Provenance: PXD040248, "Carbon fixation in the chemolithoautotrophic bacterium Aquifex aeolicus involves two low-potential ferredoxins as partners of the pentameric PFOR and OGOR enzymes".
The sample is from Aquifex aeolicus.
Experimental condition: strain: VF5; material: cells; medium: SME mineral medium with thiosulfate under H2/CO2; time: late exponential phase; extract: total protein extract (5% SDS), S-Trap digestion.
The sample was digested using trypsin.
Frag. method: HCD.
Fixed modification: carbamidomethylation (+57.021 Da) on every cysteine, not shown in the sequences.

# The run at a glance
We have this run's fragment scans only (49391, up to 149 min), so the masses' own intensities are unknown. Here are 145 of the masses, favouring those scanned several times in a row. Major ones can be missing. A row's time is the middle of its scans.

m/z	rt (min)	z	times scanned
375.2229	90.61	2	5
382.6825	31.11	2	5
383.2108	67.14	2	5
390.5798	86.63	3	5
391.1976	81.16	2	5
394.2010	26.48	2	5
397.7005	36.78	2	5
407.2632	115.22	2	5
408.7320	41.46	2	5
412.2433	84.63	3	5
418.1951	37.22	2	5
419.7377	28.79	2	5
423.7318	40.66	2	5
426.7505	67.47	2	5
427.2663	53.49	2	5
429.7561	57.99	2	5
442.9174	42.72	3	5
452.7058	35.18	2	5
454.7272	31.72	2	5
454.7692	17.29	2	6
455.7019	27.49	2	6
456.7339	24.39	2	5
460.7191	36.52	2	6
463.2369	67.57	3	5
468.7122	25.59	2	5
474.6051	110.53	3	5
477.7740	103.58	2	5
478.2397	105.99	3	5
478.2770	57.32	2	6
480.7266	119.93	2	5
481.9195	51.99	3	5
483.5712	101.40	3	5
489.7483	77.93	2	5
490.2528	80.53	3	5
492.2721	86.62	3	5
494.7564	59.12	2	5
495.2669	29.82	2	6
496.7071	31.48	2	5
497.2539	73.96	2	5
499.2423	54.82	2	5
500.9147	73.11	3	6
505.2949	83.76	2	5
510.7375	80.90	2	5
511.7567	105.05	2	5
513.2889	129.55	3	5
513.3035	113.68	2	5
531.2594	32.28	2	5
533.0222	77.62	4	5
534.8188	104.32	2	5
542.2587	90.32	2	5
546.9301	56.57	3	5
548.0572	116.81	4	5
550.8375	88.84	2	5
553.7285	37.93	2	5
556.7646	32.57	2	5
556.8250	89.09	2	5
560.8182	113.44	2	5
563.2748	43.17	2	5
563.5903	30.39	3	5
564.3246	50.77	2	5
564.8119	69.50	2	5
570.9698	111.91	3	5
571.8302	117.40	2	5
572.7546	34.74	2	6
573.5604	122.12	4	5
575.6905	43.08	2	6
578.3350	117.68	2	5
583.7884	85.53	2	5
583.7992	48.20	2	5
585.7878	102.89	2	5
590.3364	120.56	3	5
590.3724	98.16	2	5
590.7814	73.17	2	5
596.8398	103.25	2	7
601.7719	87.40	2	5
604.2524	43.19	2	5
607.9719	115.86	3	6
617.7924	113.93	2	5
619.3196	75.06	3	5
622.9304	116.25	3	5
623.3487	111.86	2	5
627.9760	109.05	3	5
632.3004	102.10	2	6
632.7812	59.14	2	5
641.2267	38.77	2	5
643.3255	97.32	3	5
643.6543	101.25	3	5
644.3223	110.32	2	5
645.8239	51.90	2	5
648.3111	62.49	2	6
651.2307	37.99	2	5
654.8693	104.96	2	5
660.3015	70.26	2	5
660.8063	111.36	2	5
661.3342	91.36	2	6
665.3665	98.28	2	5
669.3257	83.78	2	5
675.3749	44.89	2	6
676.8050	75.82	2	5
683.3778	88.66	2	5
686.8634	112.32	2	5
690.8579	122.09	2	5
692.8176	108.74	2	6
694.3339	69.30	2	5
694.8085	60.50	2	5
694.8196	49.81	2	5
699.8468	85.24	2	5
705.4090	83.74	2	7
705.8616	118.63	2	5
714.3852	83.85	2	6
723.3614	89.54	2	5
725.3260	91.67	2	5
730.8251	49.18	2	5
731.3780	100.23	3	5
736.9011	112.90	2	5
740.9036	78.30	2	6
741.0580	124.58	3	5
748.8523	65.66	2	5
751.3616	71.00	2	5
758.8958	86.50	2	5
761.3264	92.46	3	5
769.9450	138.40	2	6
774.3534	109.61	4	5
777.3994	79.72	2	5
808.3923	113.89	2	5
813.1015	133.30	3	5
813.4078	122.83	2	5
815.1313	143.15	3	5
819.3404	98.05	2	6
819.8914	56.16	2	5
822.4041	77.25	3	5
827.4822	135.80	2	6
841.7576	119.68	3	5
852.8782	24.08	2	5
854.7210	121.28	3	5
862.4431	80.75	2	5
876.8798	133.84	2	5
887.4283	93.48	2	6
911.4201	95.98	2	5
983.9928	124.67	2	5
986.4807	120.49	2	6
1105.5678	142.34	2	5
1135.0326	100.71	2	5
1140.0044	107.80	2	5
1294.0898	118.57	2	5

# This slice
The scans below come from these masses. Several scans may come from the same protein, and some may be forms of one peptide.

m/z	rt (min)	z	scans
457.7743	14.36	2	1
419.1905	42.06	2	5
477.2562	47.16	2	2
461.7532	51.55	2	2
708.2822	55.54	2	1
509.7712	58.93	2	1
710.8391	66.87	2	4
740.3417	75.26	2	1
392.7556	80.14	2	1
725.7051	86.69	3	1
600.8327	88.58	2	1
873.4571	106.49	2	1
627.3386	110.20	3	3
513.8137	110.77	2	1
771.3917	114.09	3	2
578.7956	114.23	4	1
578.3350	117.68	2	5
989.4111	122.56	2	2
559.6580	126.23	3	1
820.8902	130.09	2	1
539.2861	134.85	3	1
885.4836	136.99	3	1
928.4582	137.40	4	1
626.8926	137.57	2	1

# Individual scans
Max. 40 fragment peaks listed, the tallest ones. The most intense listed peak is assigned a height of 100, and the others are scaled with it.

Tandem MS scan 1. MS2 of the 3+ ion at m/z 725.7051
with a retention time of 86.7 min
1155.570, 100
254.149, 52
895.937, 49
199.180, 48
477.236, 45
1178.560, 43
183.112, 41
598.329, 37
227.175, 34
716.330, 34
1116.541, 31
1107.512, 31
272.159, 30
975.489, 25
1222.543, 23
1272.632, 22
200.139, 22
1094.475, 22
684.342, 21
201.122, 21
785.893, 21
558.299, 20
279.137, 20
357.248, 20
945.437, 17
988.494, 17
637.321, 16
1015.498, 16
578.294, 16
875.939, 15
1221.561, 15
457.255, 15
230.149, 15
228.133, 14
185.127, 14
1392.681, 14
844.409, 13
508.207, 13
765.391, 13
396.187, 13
Fragment matches: y4 = 457.255, y5 +T = 558.299, y9 = 945.437, y11 +PI = 1155.570, y11²⁺ = 578.294, y15²⁺ = 785.893, y17²⁺ +GY = 895.937, b2 +LS = 201.122, b3 +A = 272.159, y13-NH3²⁺ = 684.342, b2-H2O = 183.112, b3-H2O = 254.149
Candidate: LSALGYADTKPIASNDTPQGR
Posterior probability: 0.90
Other possibilities: -
Source protein: Flagellar motor protein MotB (motB1, O67121)

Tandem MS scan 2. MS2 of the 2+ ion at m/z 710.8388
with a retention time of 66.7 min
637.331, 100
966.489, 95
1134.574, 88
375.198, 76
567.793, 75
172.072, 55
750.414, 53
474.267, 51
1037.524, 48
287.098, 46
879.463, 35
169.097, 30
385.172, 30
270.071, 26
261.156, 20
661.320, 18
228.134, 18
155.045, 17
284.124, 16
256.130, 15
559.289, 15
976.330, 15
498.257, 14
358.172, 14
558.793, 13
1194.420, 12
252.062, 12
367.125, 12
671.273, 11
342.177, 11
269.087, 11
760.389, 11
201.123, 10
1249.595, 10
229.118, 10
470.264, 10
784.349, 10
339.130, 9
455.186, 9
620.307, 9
Fragment matches: y2 +NK = 261.156, y3 +N = 375.198, y4 +V = 474.267, y5 +Y = 637.331, y6 +I = 750.414, y7 +E = 879.463, y8 +S = 966.489, y9 +A = 1037.524, y10 +P = 1134.574, y10²⁺ = 567.793, y11 +D = 1249.595, b2 +GN = 172.072, b3 +D = 287.098, b5 +PA = 455.186, b8 +SEI = 784.349, y3-NH3 = 358.172, y5-NH3 = 620.307, y10-H2O²⁺ = 558.793, b2-NH3 = 155.045, b3-H2O = 269.087, b3-NH3 = 270.071, b4-NH3 = 367.125, PA internal = 169.097, PAS internal = 256.130, DPA internal = 284.124, PASE internal = 385.172, PASEI internal = 498.257, PASEIY internal = 661.320, y10-H2O²⁺ isotope = 559.289
Candidate: GNDPASEIYVNNK
Posterior probability: 0.99
Other possibilities: -
Source protein: Bifunctional protein FolD (folD, O67736)

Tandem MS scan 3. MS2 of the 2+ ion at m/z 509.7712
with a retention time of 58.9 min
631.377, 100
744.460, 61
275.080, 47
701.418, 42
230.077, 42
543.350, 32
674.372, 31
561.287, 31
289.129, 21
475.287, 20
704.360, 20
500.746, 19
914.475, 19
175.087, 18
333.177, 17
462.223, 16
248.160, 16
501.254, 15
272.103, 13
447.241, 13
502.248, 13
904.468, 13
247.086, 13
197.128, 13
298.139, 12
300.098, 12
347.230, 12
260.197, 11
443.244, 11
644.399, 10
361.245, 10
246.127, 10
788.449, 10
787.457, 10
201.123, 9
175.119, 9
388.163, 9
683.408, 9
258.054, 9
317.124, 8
Fragment matches: y2 +LK = 260.197, y3 +T = 361.245, y4 +N = 475.287, y6 +GV = 631.377, y7 +L = 744.460, b2 +NC = 275.080, b3 +L = 388.163, b2-NH3 = 258.054, a2 = 247.086, prec-NH3²⁺ = 501.254
Candidate: NCLGVNTLK
Posterior probability: 0.99
Other possibilities: -
Source protein: Lipopolysaccharide assembly protein A domain-containing protein (aq_1558, O67508)
Probable second peptide in the scan: DNILVEGEK [z=2] - b2 = 230.077, y3 = 333.177, y5 = 561.287, y6 = 674.372, y7 = 787.457

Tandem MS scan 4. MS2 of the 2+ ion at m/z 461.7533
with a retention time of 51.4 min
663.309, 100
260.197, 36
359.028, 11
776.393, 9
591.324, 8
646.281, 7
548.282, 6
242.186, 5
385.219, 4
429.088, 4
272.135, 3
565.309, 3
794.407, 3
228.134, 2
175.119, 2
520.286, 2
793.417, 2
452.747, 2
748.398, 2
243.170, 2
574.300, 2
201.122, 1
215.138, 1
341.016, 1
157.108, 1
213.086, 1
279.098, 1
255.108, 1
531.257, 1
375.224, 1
Fragment matches: y2 +LK = 260.197, y3 +D = 375.224, b2 +DR = 272.135, b4 +YI = 548.282, b5 +D = 663.309, b6 +L = 776.393, y2-H2O = 242.186, y2-NH3 = 243.170, b2-NH3 = 255.108, b4-NH3 = 531.257, b5-NH3 = 646.281, a4 = 520.286, a6 = 748.398, prec-H2O²⁺ = 452.747
Candidate: DRYIDLK
Posterior probability: 0.95
Other possibilities: -
Source protein: NYN domain-containing protein (aq_430, O66744)

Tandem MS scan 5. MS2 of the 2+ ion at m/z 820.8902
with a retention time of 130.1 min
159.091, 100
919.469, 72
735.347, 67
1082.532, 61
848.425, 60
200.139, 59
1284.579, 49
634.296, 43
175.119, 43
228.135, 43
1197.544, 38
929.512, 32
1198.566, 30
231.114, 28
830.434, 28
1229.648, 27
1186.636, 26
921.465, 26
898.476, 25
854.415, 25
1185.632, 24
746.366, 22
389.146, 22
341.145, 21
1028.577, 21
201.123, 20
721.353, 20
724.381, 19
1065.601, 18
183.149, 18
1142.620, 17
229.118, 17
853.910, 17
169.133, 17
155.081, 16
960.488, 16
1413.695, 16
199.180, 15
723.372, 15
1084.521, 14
Fragment matches: y1 +R = 175.119, y5 = 634.296, y6 +T = 735.347, y7 +L = 848.425, y8 +A = 919.469, y9 +Y = 1082.532, y10 +D = 1197.544, y11 +S = 1284.579, y7-H2O = 830.434, WSD internal = 389.146, W immonium = 159.091
Candidate: GIWSDYALTGECLR
Posterior probability: 0.99
Other possibilities: -
Source protein: Flagellar motor protein MotB (motB1, O67121)

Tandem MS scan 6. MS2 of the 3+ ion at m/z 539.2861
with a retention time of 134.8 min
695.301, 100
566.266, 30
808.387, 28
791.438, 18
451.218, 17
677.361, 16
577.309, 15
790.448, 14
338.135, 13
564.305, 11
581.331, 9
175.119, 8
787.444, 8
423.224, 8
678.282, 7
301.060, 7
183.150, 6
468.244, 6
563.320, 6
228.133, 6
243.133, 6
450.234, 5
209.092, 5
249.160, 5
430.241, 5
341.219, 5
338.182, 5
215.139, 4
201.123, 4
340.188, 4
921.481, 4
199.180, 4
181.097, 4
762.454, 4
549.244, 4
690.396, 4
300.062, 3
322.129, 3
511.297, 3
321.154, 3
Fragment matches: y1 +R = 175.119, y2 +Y = 338.182, y4 +NN = 566.266, y5 +E = 695.301, y6 +I = 808.387, y7 +L = 921.481, b4 = 468.244, b5 +L = 581.331, y2-NH3 = 321.154, y4-NH3 = 549.244, y5-NH3 = 678.282, b2-NH3 = 209.092, b3-NH3 = 338.135, b4-H2O = 450.234, b4-NH3 = 451.218, b5-H2O = 563.320, b5-NH3 = 564.305, b6-H2O = 677.361, b7-H2O = 790.448, b7-NH3 = 791.438, EL-CO internal = 215.139, LN internal = 228.133, EL internal = 243.133, PEL internal = 340.188, LLN internal = 341.219
Candidate: QPELLNLIENNYR
Posterior probability: 0.99
Other possibilities: -
Source protein: Lipopolysaccharide assembly protein A domain-containing protein (aq_1558, O67508)

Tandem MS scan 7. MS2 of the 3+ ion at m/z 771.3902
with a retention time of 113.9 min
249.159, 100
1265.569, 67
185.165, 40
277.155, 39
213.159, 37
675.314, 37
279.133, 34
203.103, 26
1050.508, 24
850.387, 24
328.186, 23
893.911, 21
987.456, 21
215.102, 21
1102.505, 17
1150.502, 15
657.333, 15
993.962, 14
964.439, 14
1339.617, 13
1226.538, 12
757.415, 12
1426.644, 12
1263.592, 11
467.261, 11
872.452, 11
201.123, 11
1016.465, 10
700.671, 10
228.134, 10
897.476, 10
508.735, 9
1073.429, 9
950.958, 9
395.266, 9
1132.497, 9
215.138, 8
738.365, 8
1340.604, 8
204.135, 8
Fragment matches: y2 +GK = 204.135, y6 = 675.314, y9 +GFH = 1016.465, y9²⁺ = 508.735, y15²⁺ = 850.387, y16²⁺ +S = 893.911, y18²⁺ +SI = 993.962, y19²⁺ +L = 1050.508, y19³⁺ = 700.671, y20³⁺ +I = 738.365, b2 +VI = 213.159, b4-H2O = 395.266, a2 = 185.165
Candidate: VILSISPEKDVDGFHPENMGK
Posterior probability: 0.90
Other possibilities: -
Source protein: Bifunctional protein FolD (folD, O67736)

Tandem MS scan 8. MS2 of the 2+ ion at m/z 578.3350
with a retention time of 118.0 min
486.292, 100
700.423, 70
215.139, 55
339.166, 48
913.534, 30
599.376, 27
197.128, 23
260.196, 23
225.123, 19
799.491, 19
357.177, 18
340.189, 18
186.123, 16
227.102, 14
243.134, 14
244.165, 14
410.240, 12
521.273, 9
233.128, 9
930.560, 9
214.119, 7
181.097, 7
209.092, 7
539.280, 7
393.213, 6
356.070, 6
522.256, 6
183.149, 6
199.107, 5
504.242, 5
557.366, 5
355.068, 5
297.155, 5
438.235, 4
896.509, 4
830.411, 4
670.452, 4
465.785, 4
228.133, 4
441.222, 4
Fragment matches: y2 +LK = 260.196, y4 +PE = 486.292, y5 +L = 599.376, y6 +T = 700.423, y7 +V = 799.491, y8 +N = 913.534, b2 +EL = 243.134, b3 +N = 357.177, y8-NH3 = 896.509, b2-H2O = 225.123, b3-H2O = 339.166, b4-H2O = 438.235, b5-H2O = 539.280, a2 = 215.139, NV-CO internal = 186.123, PE-CO internal = 199.107, PE-H2O internal = 209.092, NV internal = 214.119, PE internal = 227.102, LN internal = 228.133, LPE internal = 340.189
Candidate: ELNVTLPELK
Posterior probability: 0.99
Other possibilities: -
Source protein: Lipopolysaccharide assembly protein A domain-containing protein (aq_1558, O67508)

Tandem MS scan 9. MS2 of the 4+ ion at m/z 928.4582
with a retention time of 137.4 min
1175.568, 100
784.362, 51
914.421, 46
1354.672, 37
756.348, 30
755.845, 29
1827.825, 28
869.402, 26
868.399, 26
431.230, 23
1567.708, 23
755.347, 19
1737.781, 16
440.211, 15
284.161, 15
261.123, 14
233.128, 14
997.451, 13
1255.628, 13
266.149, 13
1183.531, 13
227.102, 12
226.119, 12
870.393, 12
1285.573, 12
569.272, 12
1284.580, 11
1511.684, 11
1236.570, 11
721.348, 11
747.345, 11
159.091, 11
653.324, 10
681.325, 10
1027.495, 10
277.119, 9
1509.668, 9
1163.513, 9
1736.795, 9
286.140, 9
Fragment matches: y10 = 1236.570, y13 +PYA = 1567.708, y13²⁺ = 784.362, y15 +PY = 1827.825, y15²⁺ = 914.421, b13 = 1255.628, b14 +V = 1354.672, VPS-H2O internal = 266.149, VPS internal = 284.161, AVD internal = 286.140, PSVF internal = 431.230
Candidate: AGAGTINELSHFGVPSVFVPYPYAVDDHQFYNAK
Posterior probability: 0.60
Other possibilities: -
Source protein: UDP-N-acetylglucosamine--N-acetylmuramyl-(pentapeptide) pyrophosphoryl-undecaprenol N-acetylglucosamine transferase (murG, O67238), if the peptide is right

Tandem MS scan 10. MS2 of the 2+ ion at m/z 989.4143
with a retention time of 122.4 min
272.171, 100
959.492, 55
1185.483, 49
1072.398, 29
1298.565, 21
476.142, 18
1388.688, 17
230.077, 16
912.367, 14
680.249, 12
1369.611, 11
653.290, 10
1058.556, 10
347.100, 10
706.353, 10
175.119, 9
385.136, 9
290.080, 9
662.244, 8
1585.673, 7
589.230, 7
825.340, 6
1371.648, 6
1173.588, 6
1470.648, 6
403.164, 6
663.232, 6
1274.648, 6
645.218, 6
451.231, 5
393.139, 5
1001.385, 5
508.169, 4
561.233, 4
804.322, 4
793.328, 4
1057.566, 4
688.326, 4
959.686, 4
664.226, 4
Fragment matches: y1 +R = 175.119, y3 +FE = 451.231, y5 +SD = 653.290, y7 +GD = 825.340, y8 +S = 912.367, y9 +C = 1072.398, y10 +L = 1185.483, y11 +I = 1298.565, y12 +A = 1369.611, y13 +T = 1470.648, y14 +D = 1585.673, b2 +DN = 230.077, b3 +Y = 393.139, b4 +D = 508.169, b6 +TA = 680.249, b7 +I = 793.328, b6-H2O = 662.244, b6-NH3 = 663.232
Candidate: DNYDTAILCSGDSDFER
Posterior probability: 0.99
Other possibilities: -
Source protein: NYN domain-containing protein (aq_430, O66744)
Probable second peptide in the scan: ADCEINTDVPGVFTADPR [z=2] - y2 = 272.171, b3 = 347.100, b4 = 476.142, b5 = 589.230, y6 = 706.353, b7 = 804.322, y9 = 959.492, y10 = 1058.556, y11 = 1173.588

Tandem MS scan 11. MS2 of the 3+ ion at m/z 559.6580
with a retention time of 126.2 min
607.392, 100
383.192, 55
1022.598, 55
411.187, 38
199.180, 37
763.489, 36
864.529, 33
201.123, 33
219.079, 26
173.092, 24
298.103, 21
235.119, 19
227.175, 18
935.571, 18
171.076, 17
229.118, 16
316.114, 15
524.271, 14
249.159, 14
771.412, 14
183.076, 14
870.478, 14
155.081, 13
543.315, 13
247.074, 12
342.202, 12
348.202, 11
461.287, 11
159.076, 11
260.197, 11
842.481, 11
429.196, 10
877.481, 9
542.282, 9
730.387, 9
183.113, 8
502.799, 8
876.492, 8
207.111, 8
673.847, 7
Fragment matches: y2 +IK = 260.197, y5 +PHL = 607.392, y7 +GV = 763.489, y8 +T = 864.529, y9 +A = 935.571, y10 +S = 1022.598, b3 +EAD = 316.114, b4 +I = 429.196, b5 +L = 542.282, y10-H2O²⁺ = 502.799, b2-H2O = 183.076, b3-H2O = 298.103, b4-H2O = 411.187, b5-H2O = 524.271, a2 = 173.092, SA internal = 159.076, IS-H2O internal = 183.113, IL-CO internal = 199.180, IS internal = 201.123, IL internal = 227.175, DI internal = 229.118, PH internal = 235.119, DIL internal = 342.202, PHL internal = 348.202, PHLI internal = 461.287
Candidate: EADILISATGVPHLIK
Posterior probability: 0.99
Other possibilities: -
Source protein: Bifunctional protein FolD (folD, O67736)

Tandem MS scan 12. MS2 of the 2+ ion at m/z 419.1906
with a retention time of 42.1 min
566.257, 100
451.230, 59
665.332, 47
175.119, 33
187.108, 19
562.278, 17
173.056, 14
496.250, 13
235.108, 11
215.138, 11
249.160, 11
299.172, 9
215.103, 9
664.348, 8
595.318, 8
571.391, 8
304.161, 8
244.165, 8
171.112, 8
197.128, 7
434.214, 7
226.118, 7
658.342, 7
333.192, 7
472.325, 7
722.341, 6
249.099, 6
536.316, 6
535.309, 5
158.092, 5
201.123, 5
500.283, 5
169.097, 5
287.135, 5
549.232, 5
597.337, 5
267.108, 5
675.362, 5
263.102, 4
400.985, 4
Fragment matches: y1 +R = 175.119, y2 +E = 304.161, y3 +F = 451.230, y4 +D = 566.257, y5 +V = 665.332, b2 +GD = 173.056, y1-NH3 = 158.092, y2-NH3 = 287.135, y4-NH3 = 549.232, DV-CO internal = 187.108, DV internal = 215.103, DF-CO internal = 235.108, DF internal = 263.102
Candidate: GDVDFER
Posterior probability: 0.99
Other possibilities: -
Source protein: Bifunctional protein FolD (folD, O67736)

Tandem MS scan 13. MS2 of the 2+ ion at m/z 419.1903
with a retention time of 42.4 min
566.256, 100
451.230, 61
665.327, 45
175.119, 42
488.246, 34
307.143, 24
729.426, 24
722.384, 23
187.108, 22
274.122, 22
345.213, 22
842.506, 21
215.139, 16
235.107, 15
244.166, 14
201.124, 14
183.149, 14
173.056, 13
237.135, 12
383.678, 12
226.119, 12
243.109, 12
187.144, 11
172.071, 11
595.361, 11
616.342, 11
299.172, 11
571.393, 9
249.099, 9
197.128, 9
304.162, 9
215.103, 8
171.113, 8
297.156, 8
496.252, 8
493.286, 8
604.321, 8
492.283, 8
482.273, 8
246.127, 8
Same precursor as scan 12 and at about the same time. The peaks in common include that scan's b2, y1, y2, y3, y4 and y5.
Fragment matches: y1 +R = 175.119, y2 +E = 304.162, y3 +F = 451.230, y4 +D = 566.256, y5 +V = 665.327, b2 +GD = 173.056
Candidate: GDVDFER
Posterior probability: 0.99
Other possibilities: -
Source protein: Bifunctional protein FolD (folD, O67736)

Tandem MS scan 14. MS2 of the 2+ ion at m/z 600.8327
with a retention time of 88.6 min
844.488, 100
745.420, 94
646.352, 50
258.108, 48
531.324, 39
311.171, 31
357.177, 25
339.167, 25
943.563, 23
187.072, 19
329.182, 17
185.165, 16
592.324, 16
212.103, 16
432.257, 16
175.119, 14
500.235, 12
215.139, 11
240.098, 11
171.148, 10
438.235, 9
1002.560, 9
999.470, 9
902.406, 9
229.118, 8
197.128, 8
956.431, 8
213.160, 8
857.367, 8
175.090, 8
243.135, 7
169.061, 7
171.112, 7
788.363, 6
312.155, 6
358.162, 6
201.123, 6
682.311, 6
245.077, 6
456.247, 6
Fragment matches: y1 +R = 175.119, y4 +GIS = 432.257, y5 +V = 531.324, y6 +D = 646.352, y7 +V = 745.420, y8 +V = 844.488, y9 +V = 943.563, b2 +EG = 187.072, b3 +A = 258.108, b4 +V = 357.177, b5 +V = 456.247, b2-H2O = 169.061, b3-H2O = 240.098, b4-H2O = 339.167, b5-H2O = 438.235, a4 = 329.182, prec-NH3²⁺ = 592.324, AV internal = 171.112, IS internal = 201.123
Candidate: EGAVVVDVGISR
Posterior probability: 0.99
Other possibilities: -
Source protein: Bifunctional protein FolD (folD, O67736)

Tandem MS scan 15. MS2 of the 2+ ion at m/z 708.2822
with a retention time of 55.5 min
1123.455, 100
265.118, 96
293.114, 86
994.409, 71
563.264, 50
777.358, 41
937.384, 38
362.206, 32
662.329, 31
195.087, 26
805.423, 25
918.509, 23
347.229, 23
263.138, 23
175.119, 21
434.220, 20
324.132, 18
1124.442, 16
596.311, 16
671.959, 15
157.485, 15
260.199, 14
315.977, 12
Fragment matches: y1 +R = 175.119, y3 +CV = 434.220, y4 +E = 563.264, y5 +V = 662.329, y6 +D = 777.358, y7 +C = 937.384, y8 +G = 994.409, y9 +E = 1123.455, b2 +YE = 293.114, a2 = 265.118
Candidate: YEEGCDVECVR
Posterior probability: 0.99
Other possibilities: -
Source protein: Beta lactamase (cphA1, O67667)

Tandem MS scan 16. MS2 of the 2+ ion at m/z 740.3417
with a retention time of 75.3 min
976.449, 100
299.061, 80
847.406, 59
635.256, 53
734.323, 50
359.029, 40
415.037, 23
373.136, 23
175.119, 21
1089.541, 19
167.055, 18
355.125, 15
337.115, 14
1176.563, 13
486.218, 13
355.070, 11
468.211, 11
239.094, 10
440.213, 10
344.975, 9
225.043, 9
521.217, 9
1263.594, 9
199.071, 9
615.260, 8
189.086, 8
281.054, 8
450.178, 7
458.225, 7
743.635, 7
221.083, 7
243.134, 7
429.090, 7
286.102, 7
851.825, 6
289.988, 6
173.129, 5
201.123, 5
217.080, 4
Fragment matches: y1 +R = 175.119, y3 +CD = 450.178, y4 +A = 521.217, y5 +N = 635.256, y6 +V = 734.323, y7 +L = 847.406, y8 +E = 976.449, y9 +I = 1089.541, y10 +S = 1176.563, y11 +S = 1263.594, b2 +ES = 217.080, b2-H2O = 199.071, b3-H2O = 286.102, b4-H2O = 373.136, b5-H2O = 486.218, b6-H2O = 615.260, a2 = 189.086, SI-CO internal = 173.129, SI internal = 201.123, IE internal = 243.134
Candidate: ESSSIELVNACDR
Posterior probability: 0.99
Other possibilities: -
Source protein: NYN domain-containing protein (aq_430, O66744)

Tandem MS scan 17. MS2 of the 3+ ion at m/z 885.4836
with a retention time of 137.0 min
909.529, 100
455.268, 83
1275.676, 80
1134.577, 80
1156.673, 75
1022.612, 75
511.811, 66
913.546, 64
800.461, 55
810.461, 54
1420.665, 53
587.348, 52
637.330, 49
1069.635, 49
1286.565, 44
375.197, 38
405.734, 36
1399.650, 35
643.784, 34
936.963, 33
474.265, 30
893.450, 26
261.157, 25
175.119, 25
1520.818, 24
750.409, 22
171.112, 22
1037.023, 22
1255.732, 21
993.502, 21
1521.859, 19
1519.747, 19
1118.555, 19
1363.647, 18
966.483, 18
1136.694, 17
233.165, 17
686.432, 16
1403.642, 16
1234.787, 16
Compared with scan 2, this peptide measures about 1233.77 Da heavier. The peaks in common include that scan's y2, y3, y4, y5, y6, y8 and y10.
Fragment matches: y2 +NK = 261.157, y3 +N = 375.197, y4 +V = 474.265, y5 +Y = 637.330, y6 +I = 750.409, y8 +SE = 966.483, y10 +PA = 1134.577, y12 +ND = 1363.647, y13 +G = 1420.665, y14 +V = 1519.747, b8 = 810.461, b8²⁺ = 405.734, b9 +V = 909.529, b9²⁺ = 455.268, b10 +I = 1022.612, b10²⁺ = 511.811, y13-NH3 = 1403.642, b16-H2O²⁺ = 800.461, AV internal = 171.112
Candidate: GFRPPALAVILVGNDPASEIYVNNK
Posterior probability: 0.99
Other possibilities: -
Source protein: Bifunctional protein FolD (folD, O67736)
Probable second peptide in the scan: IFTGNSHDVEEGLVSGVLNVGIIER [z=3] - y1 = 175.119, y5 = 587.348, y8 = 913.546, y10 = 1069.635, y11 = 1156.673, y12 = 1255.732, b12 = 1286.565, b13 = 1399.650

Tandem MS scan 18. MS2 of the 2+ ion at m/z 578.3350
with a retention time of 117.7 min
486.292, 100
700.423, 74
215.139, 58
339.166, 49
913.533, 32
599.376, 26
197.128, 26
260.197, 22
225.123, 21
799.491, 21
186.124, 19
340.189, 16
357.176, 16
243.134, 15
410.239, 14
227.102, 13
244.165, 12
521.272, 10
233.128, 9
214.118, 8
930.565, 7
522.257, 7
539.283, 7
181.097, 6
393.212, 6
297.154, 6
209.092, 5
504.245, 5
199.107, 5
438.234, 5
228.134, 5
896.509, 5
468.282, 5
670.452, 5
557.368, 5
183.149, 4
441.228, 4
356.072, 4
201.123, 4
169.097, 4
Same precursor as scan 8 and at about the same time. Recurring here: that scan's b2, b3, y2, y4, y5, y6, y7 and y8.
Fragment matches: y2 +LK = 260.197, y4 +PE = 486.292, y5 +L = 599.376, y6 +T = 700.423, y7 +V = 799.491, y8 +N = 913.533, b2 +EL = 243.134, b3 +N = 357.176, y4-H2O = 468.282, y8-NH3 = 896.509, b2-H2O = 225.123, b3-H2O = 339.166, b4-H2O = 438.234, b5-H2O = 539.283, a2 = 215.139, NV-CO internal = 186.124, PE-CO internal = 199.107, VT internal = 201.123, PE-H2O internal = 209.092, NV internal = 214.118, PE internal = 227.102, LN internal = 228.134, LPE internal = 340.189
Candidate: ELNVTLPELK
Posterior probability: 0.99
Other possibilities: -
Source protein: Lipopolysaccharide assembly protein A domain-containing protein (aq_1558, O67508)

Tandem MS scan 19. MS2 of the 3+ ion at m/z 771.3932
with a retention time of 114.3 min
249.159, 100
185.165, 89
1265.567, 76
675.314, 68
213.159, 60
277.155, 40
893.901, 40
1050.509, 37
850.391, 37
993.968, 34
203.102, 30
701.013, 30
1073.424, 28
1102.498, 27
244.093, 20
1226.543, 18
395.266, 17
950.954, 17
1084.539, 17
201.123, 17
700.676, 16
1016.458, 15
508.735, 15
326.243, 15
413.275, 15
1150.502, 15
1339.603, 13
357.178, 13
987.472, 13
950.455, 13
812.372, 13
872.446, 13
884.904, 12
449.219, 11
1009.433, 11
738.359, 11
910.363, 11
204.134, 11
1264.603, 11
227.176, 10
The same precursor as scan 7 and at about the same time. The peaks in common include scan 7's y6, y9, y9²⁺, y15²⁺, y16²⁺, y18²⁺, y19²⁺ and y19³⁺.
Fragment matches: y2 +GK = 204.134, y4 +NM = 449.219, y6 +PE = 675.314, y7 +H = 812.372, y9 +GF = 1016.458, y9²⁺ = 508.735, y15²⁺ = 850.391, y16²⁺ +S = 893.901, y17²⁺ +I = 950.455, y18²⁺ +S = 993.968, y19²⁺ +L = 1050.509, y19³⁺ = 700.676, b2 +VI = 213.159, b3 +L = 326.243, b4 +S = 413.275, y16-H2O²⁺ = 884.904, b4-H2O = 395.266, a2 = 185.165, LS internal = 201.123, IL internal = 227.176, EN internal = 244.093, y19³⁺ isotope = 701.013, y17²⁺ isotope = 950.954
Candidate: VILSISPEKDVDGFHPENMGK
Posterior probability: 0.99
Other possibilities: -
Source protein: Bifunctional protein FolD (folD, O67736)

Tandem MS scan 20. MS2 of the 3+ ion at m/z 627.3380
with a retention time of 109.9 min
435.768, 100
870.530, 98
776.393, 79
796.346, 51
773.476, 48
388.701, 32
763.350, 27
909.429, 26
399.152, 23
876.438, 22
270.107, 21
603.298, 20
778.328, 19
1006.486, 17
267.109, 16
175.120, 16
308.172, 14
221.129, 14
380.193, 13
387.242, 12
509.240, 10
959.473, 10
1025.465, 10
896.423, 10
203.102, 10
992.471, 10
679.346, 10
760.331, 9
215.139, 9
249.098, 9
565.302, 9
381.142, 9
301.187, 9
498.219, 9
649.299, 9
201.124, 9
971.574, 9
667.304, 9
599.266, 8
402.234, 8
Fragment matches: y7 = 773.476, y7²⁺ = 387.242, y8 +P = 870.530, y8²⁺ = 435.768, y9 +T = 971.574, b2 +EH = 267.109, b3 +L = 380.193, b4 +E = 509.240, b6 +GT = 667.304, b7 +E = 796.346, b8 +L = 909.429, b2-H2O = 249.098, b6-H2O = 649.299, b9-H2O = 992.471, LT internal = 215.139
Candidate: EHLEGTELTPPTITLTK
Posterior probability: 0.99
Other possibilities: -
Source protein: Beta lactamase (cphA1, O67667)
Probable second peptide in the scan: GLHPWDGITEPNYTGPK [z=3] - y3 = 301.187, b3 = 308.172, y4 = 402.234, y5 = 565.302, b7 = 763.350, y7 = 776.393, b8 = 876.438, y9 = 1006.486

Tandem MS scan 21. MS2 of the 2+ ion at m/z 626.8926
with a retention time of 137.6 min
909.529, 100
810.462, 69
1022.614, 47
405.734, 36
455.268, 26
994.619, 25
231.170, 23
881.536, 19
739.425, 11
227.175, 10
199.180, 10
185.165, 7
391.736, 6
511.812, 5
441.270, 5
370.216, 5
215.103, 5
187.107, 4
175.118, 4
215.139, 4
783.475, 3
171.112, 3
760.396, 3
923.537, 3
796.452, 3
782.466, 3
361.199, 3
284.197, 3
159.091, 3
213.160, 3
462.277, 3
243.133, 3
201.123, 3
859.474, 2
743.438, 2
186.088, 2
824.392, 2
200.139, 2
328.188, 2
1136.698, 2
Against scan 17, the neutral mass is about 1401.66 Da lighter. Shared peaks include that scan's b8, b8²⁺, b9, b9²⁺, b10 and b10²⁺.
Fragment matches: y2 +LV = 231.170, b3 +GFR = 361.199, b7 = 739.425, b7²⁺ = 370.216, b8 +A = 810.462, b8²⁺ = 405.734, b9 +V = 909.529, b9²⁺ = 455.268, b10 +I = 1022.614, b10²⁺ = 511.812, y2-H2O = 213.160, a8 = 782.466, a9 = 881.536, a10 = 994.619, AV internal = 171.112, IL-CO internal = 199.180, IL internal = 227.175, LAV internal = 284.197
Candidate: GFRPPALAVILV
Posterior probability: 0.85
Other possibilities: -
Source protein: Bifunctional protein FolD (folD, O67736)

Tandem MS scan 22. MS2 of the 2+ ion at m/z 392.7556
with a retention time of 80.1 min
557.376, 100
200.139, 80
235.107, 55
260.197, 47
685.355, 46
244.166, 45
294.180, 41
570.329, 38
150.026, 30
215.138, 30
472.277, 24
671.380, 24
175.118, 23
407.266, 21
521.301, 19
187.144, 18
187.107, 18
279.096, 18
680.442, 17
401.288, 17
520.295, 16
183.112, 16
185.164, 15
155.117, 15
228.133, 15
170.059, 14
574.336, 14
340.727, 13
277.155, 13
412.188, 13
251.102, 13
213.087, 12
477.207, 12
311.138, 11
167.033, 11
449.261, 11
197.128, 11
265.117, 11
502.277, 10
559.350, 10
Fragment matches: none
Candidate: no reliable match

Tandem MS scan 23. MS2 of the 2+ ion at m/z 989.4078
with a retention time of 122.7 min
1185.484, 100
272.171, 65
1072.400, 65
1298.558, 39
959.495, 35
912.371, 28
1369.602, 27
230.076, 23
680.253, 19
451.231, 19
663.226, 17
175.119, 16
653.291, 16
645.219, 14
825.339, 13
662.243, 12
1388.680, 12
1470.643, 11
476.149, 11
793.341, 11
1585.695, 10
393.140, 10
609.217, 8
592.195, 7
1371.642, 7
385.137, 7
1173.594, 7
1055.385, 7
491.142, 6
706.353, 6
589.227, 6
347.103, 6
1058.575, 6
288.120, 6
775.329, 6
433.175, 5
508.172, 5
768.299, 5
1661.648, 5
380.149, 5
The same precursor as scan 10 and at about the same time. Shared peaks include scan 10's y7, y8, y9, y10, y11, y12, y13 and y14.
Fragment matches: y1 +R = 175.119, y3 +FE = 451.231, y5 +SD = 653.291, y7 +GD = 825.339, y8 +S = 912.371, y9 +C = 1072.400, y10 +L = 1185.484, y11 +I = 1298.558, y12 +A = 1369.602, y13 +T = 1470.643, y14 +D = 1585.695, b2 +DN = 230.076, b3 +Y = 393.140, b4 +D = 508.172, b5 +T = 609.217, b6 +A = 680.253, b7 +I = 793.341, y9-NH3 = 1055.385, b4-NH3 = 491.142, b5-NH3 = 592.195, b6-H2O = 662.243, b6-NH3 = 663.226, b7-H2O = 775.329, DTA internal = 288.120
Candidate: DNYDTAILCSGDSDFER
Posterior probability: 0.99
Other possibilities: -
Source protein: NYN domain-containing protein (aq_430, O66744)
Probable second peptide in the scan: ADCEINTDVPGVFTADPR [z=2] - y2 = 272.171, b3 = 347.103, b5 = 589.227, y6 = 706.353, y9 = 959.495, y11 = 1173.594, y13 = 1388.680

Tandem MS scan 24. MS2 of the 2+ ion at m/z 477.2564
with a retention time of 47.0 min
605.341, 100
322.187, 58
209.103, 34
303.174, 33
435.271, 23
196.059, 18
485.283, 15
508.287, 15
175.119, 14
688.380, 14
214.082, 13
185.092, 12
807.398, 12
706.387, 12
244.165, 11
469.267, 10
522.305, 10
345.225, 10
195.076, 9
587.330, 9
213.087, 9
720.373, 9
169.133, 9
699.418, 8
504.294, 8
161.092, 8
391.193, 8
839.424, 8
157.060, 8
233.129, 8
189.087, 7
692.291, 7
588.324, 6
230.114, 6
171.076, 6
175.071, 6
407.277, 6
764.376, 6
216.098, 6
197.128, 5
Fragment matches: y2 +NP = 230.114, b2 +AH = 209.103, b3 +L = 322.187, b4 +I = 435.271, b5 +S = 522.305, y2-NH3 = 213.087, b5-H2O = 504.294, b6-H2O = 605.341, b6-H2O²⁺ = 303.174, b7-H2O = 706.387, a4 = 407.277, ST-CO internal = 161.092, ST-H2O internal = 171.076, ST internal = 189.087, TN internal = 216.098
Candidate: AHLISTTNP
Posterior probability: 0.98
Other possibilities: -
Source protein: Bifunctional protein FolD (folD, O67736)

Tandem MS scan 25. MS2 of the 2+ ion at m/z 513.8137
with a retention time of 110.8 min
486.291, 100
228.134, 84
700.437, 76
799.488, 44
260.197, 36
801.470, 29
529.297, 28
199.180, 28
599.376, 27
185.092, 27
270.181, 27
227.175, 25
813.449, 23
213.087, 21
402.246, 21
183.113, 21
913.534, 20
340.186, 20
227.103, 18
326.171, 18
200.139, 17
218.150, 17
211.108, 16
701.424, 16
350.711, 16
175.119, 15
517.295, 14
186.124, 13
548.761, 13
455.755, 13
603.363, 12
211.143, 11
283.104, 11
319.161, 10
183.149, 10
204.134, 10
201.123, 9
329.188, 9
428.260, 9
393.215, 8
Against scan 8, the neutral mass is about 129.04 Da lighter. The peaks in common include that scan's y2, y4, y5, y7 and y8. Moved by the same mass: that scan's b3 to 228.134 (b2 here).
Fragment matches: y2 +LK = 260.197, y4 +PE = 486.291, y5 +L = 599.376, y6²⁺ +T = 350.711, y7 +V = 799.488, y8 +N = 913.534, b2 +LN = 228.134, b2-NH3 = 211.108, a2 = 200.139, VT-H2O internal = 183.113, LP-CO internal = 183.149, VT internal = 201.123, LP internal = 211.143, PE internal = 227.103, LPE internal = 340.186
Candidate: LNVTLPELK
Posterior probability: 0.99
Other possibilities: -
Source protein: Lipopolysaccharide assembly protein A domain-containing protein (aq_1558, O67508)

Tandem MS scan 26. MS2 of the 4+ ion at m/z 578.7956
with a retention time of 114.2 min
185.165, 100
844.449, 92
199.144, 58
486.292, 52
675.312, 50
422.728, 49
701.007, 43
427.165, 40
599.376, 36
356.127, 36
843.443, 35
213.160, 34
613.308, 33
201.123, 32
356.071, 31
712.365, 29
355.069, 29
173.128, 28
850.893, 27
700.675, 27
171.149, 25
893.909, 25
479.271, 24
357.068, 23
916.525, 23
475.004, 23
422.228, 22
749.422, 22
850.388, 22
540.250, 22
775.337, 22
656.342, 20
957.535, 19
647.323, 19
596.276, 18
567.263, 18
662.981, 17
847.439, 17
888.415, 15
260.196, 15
The same neutral mass as scan 19, at another charge and at about the same time. The peaks in common include that scan's b2, y6, y15²⁺, y16²⁺ and y19³⁺.
Fragment matches: y6 = 675.312, y15²⁺ = 850.388, y15³⁺ = 567.263, y16²⁺ +S = 893.909, y16³⁺ = 596.276, y18³⁺ +SI = 662.981, y19³⁺ +L = 700.675, b2 +VI = 213.160, a2 = 185.165, y19³⁺ isotope = 701.007, y15²⁺ isotope = 850.893
Candidate: VILSISPEKDVDGFHPENMGK
Posterior probability: 0.90
Other possibilities: -
Source protein: Bifunctional protein FolD (folD, O67736)

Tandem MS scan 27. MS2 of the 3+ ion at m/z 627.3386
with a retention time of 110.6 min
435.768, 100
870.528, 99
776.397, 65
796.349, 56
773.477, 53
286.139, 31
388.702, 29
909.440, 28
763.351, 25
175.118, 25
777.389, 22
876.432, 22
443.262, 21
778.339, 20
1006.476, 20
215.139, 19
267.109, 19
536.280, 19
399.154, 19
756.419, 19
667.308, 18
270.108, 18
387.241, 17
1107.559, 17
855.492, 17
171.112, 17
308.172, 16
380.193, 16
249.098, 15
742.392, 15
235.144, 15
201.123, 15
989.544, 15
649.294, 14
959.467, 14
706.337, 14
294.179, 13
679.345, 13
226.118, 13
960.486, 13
The same precursor as scan 20. Recurring here: that scan's b3, b6, b7, b8, y7, y7²⁺, y8 and y8²⁺.
Fragment matches: y7 = 773.477, y7²⁺ = 387.241, y8 +P = 870.528, y8²⁺ = 435.768, b2 +EH = 267.109, b3 +L = 380.193, b6 +EGT = 667.308, b7 +E = 796.349, b8 +L = 909.440, y14-NH3²⁺ = 742.392, b2-H2O = 249.098, b6-H2O = 649.294, b7-H2O = 778.339, LT internal = 215.139
Candidate: EHLEGTELTPPTITLTK
Posterior probability: 0.90
Other possibilities: -
Source protein: Beta lactamase (cphA1, O67667)
Probable second peptide in the scan: GLHPWDGITEPNYTGPK [z=3] - b2 = 171.112, b3 = 308.172, y6 = 679.345, b7 = 763.351, y7 = 776.397, b8 = 876.432

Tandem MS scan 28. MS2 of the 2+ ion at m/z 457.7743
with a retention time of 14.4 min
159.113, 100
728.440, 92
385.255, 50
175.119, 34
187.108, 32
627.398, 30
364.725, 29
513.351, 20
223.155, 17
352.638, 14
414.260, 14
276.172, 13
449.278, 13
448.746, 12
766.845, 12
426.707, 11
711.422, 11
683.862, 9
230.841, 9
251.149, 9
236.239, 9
Fragment matches: y1 +R = 175.119, y3 +PI = 385.255, y4 +K = 513.351, y5 +N = 627.398, y6 +T = 728.440, y6²⁺ = 364.725, y7²⁺ +V = 414.260, b2 +SV = 187.108, y6-NH3 = 711.422, a2 = 159.113
Candidate: SVTNKPIR
Posterior probability: 0.99
Other possibilities: -
Source protein: Beta lactamase (cphA1, O67667)

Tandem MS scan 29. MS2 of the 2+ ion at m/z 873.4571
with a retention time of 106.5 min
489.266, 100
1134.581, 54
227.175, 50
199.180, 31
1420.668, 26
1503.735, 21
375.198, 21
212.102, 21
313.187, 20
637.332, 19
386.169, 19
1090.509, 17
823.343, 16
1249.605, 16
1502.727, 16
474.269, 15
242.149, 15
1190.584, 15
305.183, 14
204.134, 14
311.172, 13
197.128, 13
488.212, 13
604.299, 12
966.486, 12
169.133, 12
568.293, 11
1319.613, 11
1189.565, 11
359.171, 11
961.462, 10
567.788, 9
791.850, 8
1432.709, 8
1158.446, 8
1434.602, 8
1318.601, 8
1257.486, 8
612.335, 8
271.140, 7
Against scan 2, the neutral mass is about 325.24 Da heavier. Shared peaks include scan 2's y3, y4, y5, y8, y10, y10²⁺ and y11. Shifted by that mass: that scan's b3 to 612.335 (b6 here).
Fragment matches: y3 +NNK = 375.198, y4 +V = 474.269, y5 +Y = 637.332, y8 +SEI = 966.486, y10 +PA = 1134.581, y10²⁺ = 567.788, y11 +D = 1249.605, y13 +GN = 1420.668, b2 +IL = 227.175, b6 = 612.335, a2 = 199.180, VGN internal = 271.140, VGND internal = 386.169, y10²⁺ isotope = 568.293
Candidate: ILVGNDPASEIYVNNK
Posterior probability: 0.99
Other possibilities: -
Source protein: Bifunctional protein FolD (folD, O67736)

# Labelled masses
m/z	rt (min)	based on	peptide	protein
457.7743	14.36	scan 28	SVTNKPIR	cphA1
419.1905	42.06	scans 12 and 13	GDVDFER	folD
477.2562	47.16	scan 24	AHLISTTNP	folD
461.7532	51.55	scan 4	DRYIDLK	NYN domain-containing protein (O66744)
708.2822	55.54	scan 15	YEEGCDVECVR	cphA1
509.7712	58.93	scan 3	NCLGVNTLK	Lipopolysaccharide assembly protein A domain-containing protein (O67508)
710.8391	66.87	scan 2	GNDPASEIYVNNK	folD
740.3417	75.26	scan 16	ESSSIELVNACDR	NYN domain-containing protein (O66744)
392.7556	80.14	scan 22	no label	-
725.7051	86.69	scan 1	LSALGYADTKPIASNDTPQGR	motB1
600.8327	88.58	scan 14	EGAVVVDVGISR	folD
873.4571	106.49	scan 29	ILVGNDPASEIYVNNK	folD
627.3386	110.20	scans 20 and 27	EHLEGTELTPPTITLTK	cphA1
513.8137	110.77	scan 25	LNVTLPELK	Lipopolysaccharide assembly protein A domain-containing protein (O67508)
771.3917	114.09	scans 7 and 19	VILSISPEKDVDGFHPENMGK	folD
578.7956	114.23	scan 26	VILSISPEKDVDGFHPENMGK	folD
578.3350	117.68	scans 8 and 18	ELNVTLPELK	Lipopolysaccharide assembly protein A domain-containing protein (O67508)
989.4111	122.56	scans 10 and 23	DNYDTAILCSGDSDFER	NYN domain-containing protein (O66744)
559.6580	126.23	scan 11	EADILISATGVPHLIK	folD
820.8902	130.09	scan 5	GIWSDYALTGECLR	motB1
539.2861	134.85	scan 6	QPELLNLIENNYR	Lipopolysaccharide assembly protein A domain-containing protein (O67508)
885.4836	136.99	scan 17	GFRPPALAVILVGNDPASEIYVNNK	folD
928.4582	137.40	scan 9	AGAGTINELSHFGVPSVFVPYPYAVDDHQFYNAK (uncertain)	murG, if the peptide is right
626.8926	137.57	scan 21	GFRPPALAVILV	folD

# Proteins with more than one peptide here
- Scans 1 and 5: 2 peptides of Flagellar motor protein MotB (motB1, O67121). These scans cover residues 105-118 and 201-221 of its 235 residues.
- Scans 2, 7, 11, 12, 13, 14, 17, 19, 21, 24, 26 and 29: 9 peptides of Bifunctional protein FolD (folD, O67736). These scans cover residues 29-53, 109-129, 202-217, 223-234, 241-247 and 283-291 of its 291 residues.
- Scans 3, 6, 8, 18 and 25: 4 peptides of Lipopolysaccharide assembly protein A domain-containing protein (aq_1558, O67508). These scans cover residues 267-279, 302-311 and 345-353 of its 365 residues.
- Scans 4, 10, 16 and 23: 3 peptides of NYN domain-containing protein (aq_430, O66744). These scans cover residues 122-138 and 157-174 of its 183 residues.
- Scans 15, 20, 27 and 28: 3 peptides of Beta lactamase (cphA1, O67667). These scans cover residues 85-92, 145-161 and 273-283 of its 326 residues.